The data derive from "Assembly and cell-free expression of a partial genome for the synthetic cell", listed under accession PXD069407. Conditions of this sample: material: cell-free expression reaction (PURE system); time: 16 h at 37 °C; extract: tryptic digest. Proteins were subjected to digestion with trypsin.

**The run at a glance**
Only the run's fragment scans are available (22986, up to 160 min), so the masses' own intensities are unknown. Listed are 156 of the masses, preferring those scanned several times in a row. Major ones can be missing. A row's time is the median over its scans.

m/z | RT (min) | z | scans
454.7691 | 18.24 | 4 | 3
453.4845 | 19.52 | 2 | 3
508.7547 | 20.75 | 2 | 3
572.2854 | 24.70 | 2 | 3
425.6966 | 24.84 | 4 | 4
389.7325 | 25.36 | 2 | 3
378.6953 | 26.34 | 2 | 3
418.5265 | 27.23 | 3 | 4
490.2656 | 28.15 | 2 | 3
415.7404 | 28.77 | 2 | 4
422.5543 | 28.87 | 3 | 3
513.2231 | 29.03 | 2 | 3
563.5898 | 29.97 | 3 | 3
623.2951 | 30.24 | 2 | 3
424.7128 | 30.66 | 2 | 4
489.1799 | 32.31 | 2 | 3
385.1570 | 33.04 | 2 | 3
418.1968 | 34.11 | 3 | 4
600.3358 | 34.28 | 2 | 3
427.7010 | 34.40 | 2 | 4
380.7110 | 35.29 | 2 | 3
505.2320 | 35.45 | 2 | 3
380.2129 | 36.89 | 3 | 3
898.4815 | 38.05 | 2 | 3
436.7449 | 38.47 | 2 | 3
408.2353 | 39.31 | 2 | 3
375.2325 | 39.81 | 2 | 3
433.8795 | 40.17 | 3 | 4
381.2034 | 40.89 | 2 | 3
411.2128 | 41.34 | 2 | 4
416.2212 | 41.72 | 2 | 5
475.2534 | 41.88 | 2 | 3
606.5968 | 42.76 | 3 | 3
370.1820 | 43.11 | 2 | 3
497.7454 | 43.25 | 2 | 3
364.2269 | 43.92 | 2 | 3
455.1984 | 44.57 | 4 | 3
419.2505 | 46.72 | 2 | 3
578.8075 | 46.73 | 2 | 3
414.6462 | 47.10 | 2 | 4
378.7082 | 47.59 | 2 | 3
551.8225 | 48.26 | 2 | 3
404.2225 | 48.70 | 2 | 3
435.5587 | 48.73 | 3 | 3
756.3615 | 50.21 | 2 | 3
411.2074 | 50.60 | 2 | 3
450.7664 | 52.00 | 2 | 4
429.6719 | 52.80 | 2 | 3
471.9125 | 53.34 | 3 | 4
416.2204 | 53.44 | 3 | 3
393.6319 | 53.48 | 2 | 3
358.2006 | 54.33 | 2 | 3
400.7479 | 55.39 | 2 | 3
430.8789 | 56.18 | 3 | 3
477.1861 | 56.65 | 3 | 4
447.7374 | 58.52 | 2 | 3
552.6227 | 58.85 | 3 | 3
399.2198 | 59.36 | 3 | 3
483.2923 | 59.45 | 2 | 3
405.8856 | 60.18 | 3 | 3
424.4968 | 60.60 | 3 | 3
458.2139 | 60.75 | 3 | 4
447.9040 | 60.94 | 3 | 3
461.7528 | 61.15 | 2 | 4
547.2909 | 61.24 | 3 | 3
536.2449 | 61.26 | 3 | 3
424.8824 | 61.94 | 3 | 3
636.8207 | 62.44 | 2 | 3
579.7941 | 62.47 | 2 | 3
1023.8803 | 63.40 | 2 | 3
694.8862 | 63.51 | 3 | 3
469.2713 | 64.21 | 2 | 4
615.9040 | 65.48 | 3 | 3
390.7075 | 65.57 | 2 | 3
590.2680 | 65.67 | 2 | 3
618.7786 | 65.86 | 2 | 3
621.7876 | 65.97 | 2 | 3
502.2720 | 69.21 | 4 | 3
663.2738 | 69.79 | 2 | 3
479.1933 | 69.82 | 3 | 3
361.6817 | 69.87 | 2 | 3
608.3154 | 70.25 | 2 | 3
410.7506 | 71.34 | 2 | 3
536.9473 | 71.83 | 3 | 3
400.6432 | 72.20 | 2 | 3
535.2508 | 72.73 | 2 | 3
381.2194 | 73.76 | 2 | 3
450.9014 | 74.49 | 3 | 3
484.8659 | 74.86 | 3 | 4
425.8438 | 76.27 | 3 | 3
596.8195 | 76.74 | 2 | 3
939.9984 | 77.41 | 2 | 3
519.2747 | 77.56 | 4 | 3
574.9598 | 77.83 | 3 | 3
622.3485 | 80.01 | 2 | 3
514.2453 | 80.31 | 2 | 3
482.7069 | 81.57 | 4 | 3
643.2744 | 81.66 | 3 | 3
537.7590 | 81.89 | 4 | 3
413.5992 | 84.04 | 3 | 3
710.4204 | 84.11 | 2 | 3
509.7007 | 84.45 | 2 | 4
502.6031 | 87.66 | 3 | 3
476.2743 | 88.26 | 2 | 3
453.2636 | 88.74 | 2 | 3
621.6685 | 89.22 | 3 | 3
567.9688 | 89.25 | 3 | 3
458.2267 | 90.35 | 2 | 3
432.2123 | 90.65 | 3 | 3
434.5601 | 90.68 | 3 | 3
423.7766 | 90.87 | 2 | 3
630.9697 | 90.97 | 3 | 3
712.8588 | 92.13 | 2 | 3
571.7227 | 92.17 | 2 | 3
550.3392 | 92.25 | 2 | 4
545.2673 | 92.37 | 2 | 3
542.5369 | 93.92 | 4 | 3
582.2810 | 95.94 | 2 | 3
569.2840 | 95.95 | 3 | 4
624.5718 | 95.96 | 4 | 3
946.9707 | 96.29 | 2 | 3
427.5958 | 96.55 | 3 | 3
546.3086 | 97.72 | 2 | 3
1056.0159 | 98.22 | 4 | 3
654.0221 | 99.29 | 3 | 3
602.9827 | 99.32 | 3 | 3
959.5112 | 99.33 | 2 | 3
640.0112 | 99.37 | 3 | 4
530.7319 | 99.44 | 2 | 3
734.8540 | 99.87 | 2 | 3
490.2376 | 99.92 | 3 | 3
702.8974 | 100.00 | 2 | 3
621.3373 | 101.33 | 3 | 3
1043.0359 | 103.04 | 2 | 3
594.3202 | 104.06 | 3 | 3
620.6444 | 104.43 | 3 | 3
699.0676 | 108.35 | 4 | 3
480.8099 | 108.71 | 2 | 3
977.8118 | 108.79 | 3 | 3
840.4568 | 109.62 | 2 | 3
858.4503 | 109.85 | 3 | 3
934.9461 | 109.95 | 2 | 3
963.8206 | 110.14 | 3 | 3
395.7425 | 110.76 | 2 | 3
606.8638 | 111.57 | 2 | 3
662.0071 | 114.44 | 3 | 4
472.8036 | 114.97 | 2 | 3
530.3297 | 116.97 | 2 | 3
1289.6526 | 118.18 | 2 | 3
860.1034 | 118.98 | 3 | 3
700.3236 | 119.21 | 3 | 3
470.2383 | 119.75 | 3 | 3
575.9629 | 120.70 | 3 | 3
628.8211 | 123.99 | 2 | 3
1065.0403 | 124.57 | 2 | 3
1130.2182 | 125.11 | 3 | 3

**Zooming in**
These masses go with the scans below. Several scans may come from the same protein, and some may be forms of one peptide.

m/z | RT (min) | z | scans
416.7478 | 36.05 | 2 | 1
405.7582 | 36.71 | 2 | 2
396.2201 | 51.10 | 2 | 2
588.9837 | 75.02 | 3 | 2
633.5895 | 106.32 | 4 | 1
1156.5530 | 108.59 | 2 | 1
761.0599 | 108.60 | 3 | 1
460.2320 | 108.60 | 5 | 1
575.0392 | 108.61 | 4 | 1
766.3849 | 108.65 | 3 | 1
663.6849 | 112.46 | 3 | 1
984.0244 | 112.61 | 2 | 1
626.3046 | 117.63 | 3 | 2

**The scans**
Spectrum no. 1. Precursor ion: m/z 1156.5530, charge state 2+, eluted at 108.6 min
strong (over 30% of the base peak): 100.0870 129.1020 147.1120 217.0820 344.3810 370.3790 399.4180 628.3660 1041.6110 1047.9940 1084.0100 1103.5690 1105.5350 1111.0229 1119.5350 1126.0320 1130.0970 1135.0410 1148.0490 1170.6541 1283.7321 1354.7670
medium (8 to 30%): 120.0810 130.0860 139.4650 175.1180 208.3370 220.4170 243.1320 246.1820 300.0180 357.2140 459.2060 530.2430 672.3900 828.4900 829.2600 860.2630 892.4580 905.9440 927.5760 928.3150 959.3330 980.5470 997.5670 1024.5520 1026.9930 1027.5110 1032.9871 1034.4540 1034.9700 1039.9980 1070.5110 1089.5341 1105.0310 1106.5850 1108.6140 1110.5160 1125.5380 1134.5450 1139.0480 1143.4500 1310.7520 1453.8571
Proposed peptide: SELEAFEVALENVRPTVEVK with an iron(III) ion in place of three protons (+52.911 Da); the site is not settled
P(correct): 0.90
From: Small ribosomal subunit protein uS7 (rpsG, P02359, Escherichia coli)
Annotation: {"imm. F": 120.0810, "y1-H2O": 129.1020, "y1-NH3": 130.0860, "y1": 147.1120, "b2": 217.0820, "y2": 246.1820, "y3-H2O": 357.2140, "b4": 459.2060, "b5": 530.2430, "y6": 672.3900, "y7": 828.4900, "y8": 927.5760, "y18-NH3^2": 1039.9980, "y9": 1041.6110, "prec-NH3^2": 1148.0490, "y10": 1170.6541, "y11": 1283.7321, "y12": 1354.7670, "y13": 1453.8571}

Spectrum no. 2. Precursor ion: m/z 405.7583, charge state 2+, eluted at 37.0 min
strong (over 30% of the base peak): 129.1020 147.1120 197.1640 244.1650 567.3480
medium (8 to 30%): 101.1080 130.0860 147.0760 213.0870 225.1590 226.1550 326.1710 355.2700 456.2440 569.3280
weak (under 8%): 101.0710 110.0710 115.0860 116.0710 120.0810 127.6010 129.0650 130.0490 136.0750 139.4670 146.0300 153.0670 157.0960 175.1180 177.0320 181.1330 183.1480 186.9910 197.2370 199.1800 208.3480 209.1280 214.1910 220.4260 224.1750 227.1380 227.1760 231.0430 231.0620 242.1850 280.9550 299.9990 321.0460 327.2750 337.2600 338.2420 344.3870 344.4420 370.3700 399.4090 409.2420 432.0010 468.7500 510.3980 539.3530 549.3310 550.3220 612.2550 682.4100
Proposed peptide: KILPDPK
P(correct): 0.99
From: Small ribosomal subunit protein uS7 (rpsG, P02359, Escherichia coli)
Annotation: {"a1": 101.1080, "y1-H2O": 129.1020, "y1-NH3": 130.0860, "y1": 147.1120, "int. IL-CO": 199.1800, "int. PD": 213.0870, "a2": 214.1910, "b2-H2O": 224.1750, "b2-NH3": 225.1590, "y2-H2O": 226.1550, "y2-NH3": 227.1380, "int. IL": 227.1760, "b2": 242.1850, "y2": 244.1650, "int. LPD": 326.1710, "a3": 327.2750, "b3-H2O": 337.2600, "b3-NH3": 338.2420, "b3": 355.2700, "y4": 456.2440, "a5": 539.3530, "b5-NH3": 550.3220, "b5": 567.3480, "y5": 569.3280, "y6": 682.4100}

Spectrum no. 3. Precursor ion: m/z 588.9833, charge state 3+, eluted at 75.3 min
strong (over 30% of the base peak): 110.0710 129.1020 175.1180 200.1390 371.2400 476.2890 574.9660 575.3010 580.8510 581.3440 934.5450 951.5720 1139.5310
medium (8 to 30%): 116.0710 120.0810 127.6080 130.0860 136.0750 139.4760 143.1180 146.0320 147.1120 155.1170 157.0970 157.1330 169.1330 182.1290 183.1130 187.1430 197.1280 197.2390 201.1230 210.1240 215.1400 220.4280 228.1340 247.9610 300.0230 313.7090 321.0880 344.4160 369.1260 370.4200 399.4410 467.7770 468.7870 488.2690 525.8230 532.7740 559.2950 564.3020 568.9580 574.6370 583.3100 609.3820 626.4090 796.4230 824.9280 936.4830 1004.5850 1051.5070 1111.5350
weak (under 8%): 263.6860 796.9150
Proposed peptide: not identified

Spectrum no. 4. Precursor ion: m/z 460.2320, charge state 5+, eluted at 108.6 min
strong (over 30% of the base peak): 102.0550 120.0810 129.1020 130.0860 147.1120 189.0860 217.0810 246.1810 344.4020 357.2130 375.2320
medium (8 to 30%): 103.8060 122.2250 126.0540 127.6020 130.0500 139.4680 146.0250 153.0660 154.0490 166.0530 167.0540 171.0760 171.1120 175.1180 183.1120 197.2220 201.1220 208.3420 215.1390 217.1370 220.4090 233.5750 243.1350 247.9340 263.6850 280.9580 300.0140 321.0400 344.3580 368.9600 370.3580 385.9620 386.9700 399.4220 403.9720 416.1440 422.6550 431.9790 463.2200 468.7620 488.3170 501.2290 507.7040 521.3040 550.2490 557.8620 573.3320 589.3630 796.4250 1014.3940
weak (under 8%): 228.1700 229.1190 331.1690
Proposed peptide: SELEAFEVALENVRPTVEVK plus a calcium ion in place of two protons (+37.947 Da), site not determined
P(correct): 0.40
From: Small ribosomal subunit protein uS7 (rpsG, P02359, Escherichia coli), if the peptide is right
Annotation: {"imm. E": 102.0550, "imm. F": 120.0810, "y1-H2O": 129.1020, "y1-NH3": 130.0860, "y1": 147.1120, "a2": 189.0860, "b2": 217.0810, "y2-H2O": 228.1700, "y2": 246.1810, "y3-H2O": 357.2130, "y9^2": 521.3040}

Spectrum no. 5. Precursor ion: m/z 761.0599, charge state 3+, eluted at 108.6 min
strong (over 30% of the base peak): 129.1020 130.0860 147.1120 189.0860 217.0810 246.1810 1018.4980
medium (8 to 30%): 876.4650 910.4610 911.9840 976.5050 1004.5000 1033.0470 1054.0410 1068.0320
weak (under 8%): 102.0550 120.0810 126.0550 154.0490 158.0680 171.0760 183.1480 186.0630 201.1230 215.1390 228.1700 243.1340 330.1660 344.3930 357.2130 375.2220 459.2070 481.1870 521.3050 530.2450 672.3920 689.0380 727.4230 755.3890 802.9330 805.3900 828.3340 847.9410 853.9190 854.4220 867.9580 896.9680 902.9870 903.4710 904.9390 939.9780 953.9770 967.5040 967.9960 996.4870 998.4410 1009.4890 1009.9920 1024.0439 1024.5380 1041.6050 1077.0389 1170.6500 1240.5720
Compared with scan 1, the neutral mass is about 30.93 Da lighter. Recurring here: that scan's b2, b4, b5, y1, y2, y6, y9 and y10.
Proposed peptide: SELEAFEVALENVRPTVEVK with a sodium ion in place of a proton (+21.982 Da) (unlocalised)
P(correct): 0.90
From: Small ribosomal subunit protein uS7 (rpsG, P02359, Escherichia coli)
Annotation: {"imm. E": 102.0550, "imm. F": 120.0810, "y1-H2O": 129.1020, "y1-NH3": 130.0860, "y1": 147.1120, "a2": 189.0860, "int. TV": 201.1230, "int. EL-CO": 215.1390, "b2": 217.0810, "y2-H2O": 228.1700, "int. EL": 243.1340, "y2": 246.1810, "b3": 330.1660, "y3-H2O": 357.2130, "y3": 375.2220, "b4": 459.2070, "y9^2": 521.3050, "b5": 530.2450, "y6": 672.3920, "y18^3": 689.0380, "y13^2": 727.4230, "prec-NH3^3": 755.3890, "y14^2": 802.9330, "b14^2": 805.3900, "b7": 828.3340, "b15^2": 853.9190, "b15^2+i": 854.4220, "y15-NH3^2": 867.9580, "y15^2": 876.4650, "y16-H2O^2": 902.9870, "y16-NH3^2": 903.4710, "y16^2": 911.9840, "b17^2": 953.9770, "y17-H2O^2": 967.5040, "y17-NH3^2": 967.9960, "y17^2": 976.5050, "b9": 998.4410, "b18-H2O^2": 1009.4890, "b18-NH3^2": 1009.9920, "b18^2": 1018.4980, "y18-H2O^2": 1024.0439, "y18-NH3^2": 1024.5380, "y18^2": 1033.0470, "y9": 1041.6050, "b19^2": 1068.0320, "y10": 1170.6500, "b11": 1240.5720}

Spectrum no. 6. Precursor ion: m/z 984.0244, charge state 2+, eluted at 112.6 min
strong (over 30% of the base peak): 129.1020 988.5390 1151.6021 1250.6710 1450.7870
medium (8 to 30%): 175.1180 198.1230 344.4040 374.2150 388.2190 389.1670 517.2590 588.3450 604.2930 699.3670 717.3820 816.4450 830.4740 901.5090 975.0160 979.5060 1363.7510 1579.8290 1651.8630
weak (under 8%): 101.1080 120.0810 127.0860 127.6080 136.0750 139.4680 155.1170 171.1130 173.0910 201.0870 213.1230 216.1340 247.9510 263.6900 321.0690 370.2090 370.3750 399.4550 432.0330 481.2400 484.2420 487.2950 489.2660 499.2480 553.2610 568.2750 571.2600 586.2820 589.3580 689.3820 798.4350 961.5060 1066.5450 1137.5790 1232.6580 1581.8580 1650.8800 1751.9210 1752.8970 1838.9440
Proposed peptide: KSTAESIVYSALETLAQR
P(correct): 0.99
From: Small ribosomal subunit protein uS7 (rpsG, P02359, Escherichia coli)
Annotation: {"a1": 101.1080, "imm. Y": 136.0750, "int. TA": 173.0910, "y1": 175.1180, "b2-H2O": 198.1230, "int. AE": 201.0870, "b2": 216.1340, "b4-H2O": 370.2090, "y3": 374.2150, "b4": 388.2190, "int. STAE": 389.1670, "y4": 487.2950, "a5": 489.2660, "b5-H2O": 499.2480, "b5": 517.2590, "b6-H2O": 586.2820, "y5": 588.3450, "b6": 604.2930, "a7": 689.3820, "b7-H2O": 699.3670, "b7": 717.3820, "b8-H2O": 798.4350, "b8": 816.4450, "y7": 830.4740, "y8": 901.5090, "b9-H2O": 961.5060, "prec-H2O^2": 975.0160, "b9": 979.5060, "y9": 988.5390, "b10": 1066.5450, "b11": 1137.5790, "y10": 1151.6021, "b12-H2O": 1232.6580, "b12": 1250.6710, "y12": 1363.7510, "y13": 1450.7870, "y14": 1579.8290, "y15": 1650.8800, "y16": 1751.9210, "y17": 1838.9440}

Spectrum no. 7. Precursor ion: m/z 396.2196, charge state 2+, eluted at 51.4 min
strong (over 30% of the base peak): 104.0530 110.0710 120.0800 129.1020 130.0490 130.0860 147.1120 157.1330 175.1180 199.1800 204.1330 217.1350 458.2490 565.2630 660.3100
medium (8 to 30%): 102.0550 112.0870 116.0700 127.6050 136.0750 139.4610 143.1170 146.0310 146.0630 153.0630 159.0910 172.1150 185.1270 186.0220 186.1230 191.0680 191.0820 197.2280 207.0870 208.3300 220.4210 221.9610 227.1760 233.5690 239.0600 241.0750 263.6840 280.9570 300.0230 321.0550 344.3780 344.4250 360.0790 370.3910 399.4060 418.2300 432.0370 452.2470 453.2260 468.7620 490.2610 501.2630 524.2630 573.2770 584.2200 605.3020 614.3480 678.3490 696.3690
Proposed peptide: ILM[Oxidation]VDGK
P(correct): 0.99
From: Small ribosomal subunit protein uS7 (rpsG, P02359, Escherichia coli)
Annotation: {"imm. M": 104.0530, "y1-H2O": 129.1020, "y1-NH3": 130.0860, "y1": 147.1120, "y2-H2O": 186.1230, "a2": 199.1800, "y2": 204.1330, "b2": 227.1760, "y4": 418.2300, "y5-CH4SO": 501.2630, "y5": 565.2630, "y6-CH4SO": 614.3480, "y6": 678.3490}

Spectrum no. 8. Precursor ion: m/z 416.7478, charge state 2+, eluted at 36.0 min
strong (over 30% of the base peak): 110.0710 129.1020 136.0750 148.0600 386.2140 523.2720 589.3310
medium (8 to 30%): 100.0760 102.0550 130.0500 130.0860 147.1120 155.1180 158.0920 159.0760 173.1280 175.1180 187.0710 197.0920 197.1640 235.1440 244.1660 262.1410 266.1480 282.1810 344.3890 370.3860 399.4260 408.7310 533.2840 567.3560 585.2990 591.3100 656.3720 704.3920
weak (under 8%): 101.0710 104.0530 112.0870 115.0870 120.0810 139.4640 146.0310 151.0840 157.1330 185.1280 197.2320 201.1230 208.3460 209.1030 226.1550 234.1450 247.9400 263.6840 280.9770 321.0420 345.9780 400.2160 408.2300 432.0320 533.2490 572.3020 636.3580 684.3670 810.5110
Proposed peptide: KILPDPK with a sodium ion in place of a proton (+21.982 Da); the site is not settled
P(correct): 0.40
From: Small ribosomal subunit protein uS7 (rpsG, P02359, Escherichia coli), if the peptide is right
Annotation: {"y1-H2O": 129.1020, "y1-NH3": 130.0860, "y1": 147.1120, "y2-H2O": 226.1550, "y2": 244.1660, "prec-NH3^2": 408.2300, "b5-NH3": 572.3020, "b5": 589.3310, "y5": 591.3100, "y6": 704.3920}

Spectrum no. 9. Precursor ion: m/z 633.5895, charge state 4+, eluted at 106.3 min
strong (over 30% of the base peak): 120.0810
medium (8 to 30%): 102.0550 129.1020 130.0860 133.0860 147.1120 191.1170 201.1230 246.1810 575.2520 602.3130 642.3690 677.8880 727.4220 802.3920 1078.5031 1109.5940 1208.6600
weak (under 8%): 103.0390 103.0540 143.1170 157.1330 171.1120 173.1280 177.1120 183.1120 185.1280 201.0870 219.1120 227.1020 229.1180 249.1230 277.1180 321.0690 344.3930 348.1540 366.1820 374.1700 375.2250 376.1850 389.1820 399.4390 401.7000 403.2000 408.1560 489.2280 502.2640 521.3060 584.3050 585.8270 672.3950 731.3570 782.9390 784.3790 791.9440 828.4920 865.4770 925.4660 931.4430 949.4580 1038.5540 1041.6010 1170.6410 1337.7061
Relative to scan 1, this peptide measures about 219.24 Da heavier. Recurring here: scan 1's y1, y2, y6, y7, y9 and y10.
Proposed peptide: SGKSELEAFEVALENVRPTVEVK
P(correct): 0.99
From: Small ribosomal subunit protein uS7 (rpsG, P02359, Escherichia coli)
Annotation: {"imm. E": 102.0550, "imm. F": 120.0810, "y1-H2O": 129.1020, "y1-NH3": 130.0860, "int. VA-CO": 143.1170, "y1": 147.1120, "int. AL-CO": 157.1330, "int. VA": 171.1120, "int. TV-CO": 173.1280, "int. TV-H2O": 183.1120, "int. AL": 185.1280, "int. AF-CO": 191.1170, "int. EA": 201.0870, "int. TV": 201.1230, "int. AF": 219.1120, "int. EV": 229.1180, "y2": 246.1810, "int. FE-CO": 249.1230, "int. FE": 277.1180, "int. EAF": 348.1540, "b7^2": 366.1820, "y3": 375.2250, "int. FEV": 376.1850, "b8^2": 401.7000, "b5": 489.2280, "y9^2": 521.3060, "b6-H2O": 584.3050, "y10^2": 585.8270, "b6": 602.3130, "y11^2": 642.3690, "y6": 672.3950, "y12^2": 677.8880, "y13^2": 727.4220, "b7": 731.3570, "y14-H2O^2": 782.9390, "b8-H2O": 784.3790, "y14^2": 791.9440, "b8": 802.3920, "y7": 828.4920, "y15^2": 865.4770, "b9-H2O": 931.4430, "b9": 949.4580, "y9": 1041.6010, "b10": 1078.5031, "y10": 1170.6410}

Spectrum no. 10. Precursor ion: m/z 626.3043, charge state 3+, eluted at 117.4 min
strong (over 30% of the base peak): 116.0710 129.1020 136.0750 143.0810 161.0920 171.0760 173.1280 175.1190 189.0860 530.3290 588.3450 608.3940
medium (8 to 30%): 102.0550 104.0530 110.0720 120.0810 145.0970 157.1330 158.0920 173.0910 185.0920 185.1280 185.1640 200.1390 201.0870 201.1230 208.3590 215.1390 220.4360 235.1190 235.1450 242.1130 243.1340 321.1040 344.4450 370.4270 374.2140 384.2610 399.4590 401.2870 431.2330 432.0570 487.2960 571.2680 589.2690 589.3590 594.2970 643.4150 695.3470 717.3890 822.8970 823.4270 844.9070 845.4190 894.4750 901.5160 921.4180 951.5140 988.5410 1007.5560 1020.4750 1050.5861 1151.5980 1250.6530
Relative to scan 6, this peptide measures about 90.14 Da lighter. Recurring here: scan 6's y1, y3, y4, y5, y8, y9 and y10.
Proposed peptide: STAESIVYSALETLAQR with a calcium ion in place of two protons (+37.947 Da); the site is not settled
P(correct): 0.90
From: Small ribosomal subunit protein uS7 (rpsG, P02359, Escherichia coli)
Annotation: {"imm. E": 102.0550, "imm. Y": 136.0750, "y1-NH3": 158.0920, "a2": 161.0920, "b2-H2O": 171.0760, "y1": 175.1190, "b2": 189.0860, "b3-H2O": 242.1130, "y3": 374.2140, "y4": 487.2960, "y5": 588.3450, "y6": 717.3890, "y15^2": 844.9070, "y8": 901.5160, "y9": 988.5410, "y10": 1151.5980, "y11": 1250.6530}

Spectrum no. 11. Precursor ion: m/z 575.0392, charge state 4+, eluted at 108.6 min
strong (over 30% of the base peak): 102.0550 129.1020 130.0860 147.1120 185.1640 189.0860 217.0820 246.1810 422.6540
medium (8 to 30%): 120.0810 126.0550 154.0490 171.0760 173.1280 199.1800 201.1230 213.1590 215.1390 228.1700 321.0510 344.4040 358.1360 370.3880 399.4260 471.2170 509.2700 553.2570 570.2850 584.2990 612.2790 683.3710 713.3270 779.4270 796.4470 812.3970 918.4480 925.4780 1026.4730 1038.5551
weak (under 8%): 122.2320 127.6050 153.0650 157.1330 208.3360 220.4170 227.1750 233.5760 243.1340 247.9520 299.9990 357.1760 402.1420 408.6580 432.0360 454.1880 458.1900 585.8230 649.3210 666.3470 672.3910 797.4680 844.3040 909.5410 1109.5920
Proposed peptide: SELEAFEVALENVRPTVEVK, carrying a calcium ion in place of two protons (+37.947 Da) at an undetermined site
P(correct): 0.40
From: Small ribosomal subunit protein uS7 (rpsG, P02359, Escherichia coli), if the peptide is right
Annotation: {"imm. E": 102.0550, "imm. F": 120.0810, "y1-H2O": 129.1020, "y1-NH3": 130.0860, "y1": 147.1120, "a2": 189.0860, "b2": 217.0820, "y2-H2O": 228.1700, "y2": 246.1810, "int. LEN": 357.1760, "y10^2": 585.8230, "y6": 672.3910, "b7": 844.3040, "y8-H2O": 909.5410, "b18^2": 1026.4730}

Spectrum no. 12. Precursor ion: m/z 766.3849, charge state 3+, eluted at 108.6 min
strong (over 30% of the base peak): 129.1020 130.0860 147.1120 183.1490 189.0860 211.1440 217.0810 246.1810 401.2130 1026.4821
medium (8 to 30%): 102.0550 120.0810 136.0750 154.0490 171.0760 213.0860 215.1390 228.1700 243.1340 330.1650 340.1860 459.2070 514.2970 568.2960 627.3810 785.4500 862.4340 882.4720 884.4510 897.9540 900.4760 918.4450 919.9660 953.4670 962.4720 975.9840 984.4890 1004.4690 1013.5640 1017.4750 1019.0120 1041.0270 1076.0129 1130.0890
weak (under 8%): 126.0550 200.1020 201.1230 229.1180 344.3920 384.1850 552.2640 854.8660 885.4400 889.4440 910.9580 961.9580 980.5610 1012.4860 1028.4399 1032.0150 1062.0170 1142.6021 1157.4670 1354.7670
Proposed peptide: SELEAFEVALENVRPTVEVK plus a calcium ion in place of two protons (+37.947 Da), site not determined
P(correct): 0.40
From: Small ribosomal subunit protein uS7 (rpsG, P02359, Escherichia coli), if the peptide is right
Annotation: {"imm. E": 102.0550, "imm. F": 120.0810, "y1-H2O": 129.1020, "y1-NH3": 130.0860, "y1": 147.1120, "a2": 189.0860, "int. TV": 201.1230, "int. EL-CO": 215.1390, "b2": 217.0810, "y2-H2O": 228.1700, "int. VE": 229.1180, "int. EL": 243.1340, "y2": 246.1810, "b3": 330.1650, "b4": 459.2070, "y15^2": 884.4510, "y16-H2O^2": 910.9580, "y16^2": 919.9660, "b17^2": 961.9580, "y17^2": 984.4890, "b18-H2O^2": 1017.4750, "b18^2": 1026.4821, "y18-H2O^2": 1032.0150, "y18^2": 1041.0270, "b19^2": 1076.0129, "y12": 1354.7670}

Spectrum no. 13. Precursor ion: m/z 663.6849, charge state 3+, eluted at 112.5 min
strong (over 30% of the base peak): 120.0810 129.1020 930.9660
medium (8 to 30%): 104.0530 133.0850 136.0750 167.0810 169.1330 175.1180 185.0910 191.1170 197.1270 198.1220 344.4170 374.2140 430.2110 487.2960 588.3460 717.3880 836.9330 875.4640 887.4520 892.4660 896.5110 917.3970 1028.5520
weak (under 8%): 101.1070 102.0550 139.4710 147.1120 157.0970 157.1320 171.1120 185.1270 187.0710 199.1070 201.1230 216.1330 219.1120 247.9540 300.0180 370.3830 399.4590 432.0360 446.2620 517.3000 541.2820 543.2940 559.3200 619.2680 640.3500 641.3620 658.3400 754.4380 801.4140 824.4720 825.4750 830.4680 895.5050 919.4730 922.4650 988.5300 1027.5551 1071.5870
Compared with scan 6, the neutral mass is about 22.00 Da heavier. Recurring here: that scan's b2, y1, y3, y4, y5, y7 and y9.
Proposed peptide: KSTAESIVYSALETLAQR + a sodium ion in place of a proton (+21.982 Da) (site open)
P(correct): 0.90
From: Small ribosomal subunit protein uS7 (rpsG, P02359, Escherichia coli)
Annotation: {"a1": 101.1070, "imm. E": 102.0550, "imm. Y": 136.0750, "y1": 175.1180, "b2-H2O": 198.1220, "b2-NH3": 199.1070, "b2": 216.1330, "y3": 374.2140, "y4": 487.2960, "y5": 588.3460, "y6": 717.3880, "y14^2": 801.4140, "y7": 830.4680, "y15^2": 836.9330, "y16^2": 887.4520, "y17-NH3^2": 922.4650, "y17^2": 930.9660, "y9": 988.5300}

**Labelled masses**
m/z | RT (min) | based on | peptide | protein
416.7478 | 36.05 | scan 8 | KILPDPK + a sodium ion in place of a proton (+21.982 Da) (site open) (only a guess) | rpsG, if the peptide is right
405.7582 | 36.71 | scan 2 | KILPDPK | rpsG
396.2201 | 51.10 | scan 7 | ILM[Oxidation]VDGK | rpsG
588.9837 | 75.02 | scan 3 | not assigned | -
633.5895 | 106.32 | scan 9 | SGKSELEAFEVALENVRPTVEVK | rpsG
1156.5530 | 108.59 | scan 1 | SELEAFEVALENVRPTVEVK with an iron(III) ion in place of three protons (+52.911 Da) (unlocalised) | rpsG
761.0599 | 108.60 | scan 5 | SELEAFEVALENVRPTVEVK plus a sodium ion in place of a proton (+21.982 Da), site not determined | rpsG
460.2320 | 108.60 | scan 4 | SELEAFEVALENVRPTVEVK plus a calcium ion in place of two protons (+37.947 Da), site not determined (only a guess) | rpsG, if the peptide is right
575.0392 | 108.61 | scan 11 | SELEAFEVALENVRPTVEVK, carrying a calcium ion in place of two protons (+37.947 Da) at an undetermined site (only a guess) | rpsG, if the peptide is right
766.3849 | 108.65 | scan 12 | SELEAFEVALENVRPTVEVK and a calcium ion in place of two protons (+37.947 Da), position not fixed by the fragments (only a guess) | rpsG, if the peptide is right
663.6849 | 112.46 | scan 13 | KSTAESIVYSALETLAQR and a sodium ion in place of a proton (+21.982 Da), position not fixed by the fragments | rpsG
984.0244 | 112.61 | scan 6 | KSTAESIVYSALETLAQR | rpsG
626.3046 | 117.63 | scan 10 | STAESIVYSALETLAQR with a calcium ion in place of two protons (+37.947 Da) (unlocalised) | rpsG

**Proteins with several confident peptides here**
- Scans 1, 2, 5, 6, 7, 9, 10 and 13: 6 peptides of Small ribosomal subunit protein uS7 (rpsG, P02359, Escherichia coli). These scans cover residues 11-17 and 29-76 of its 179 residues. Scans 4, 8, 11 and 12 may belong here too.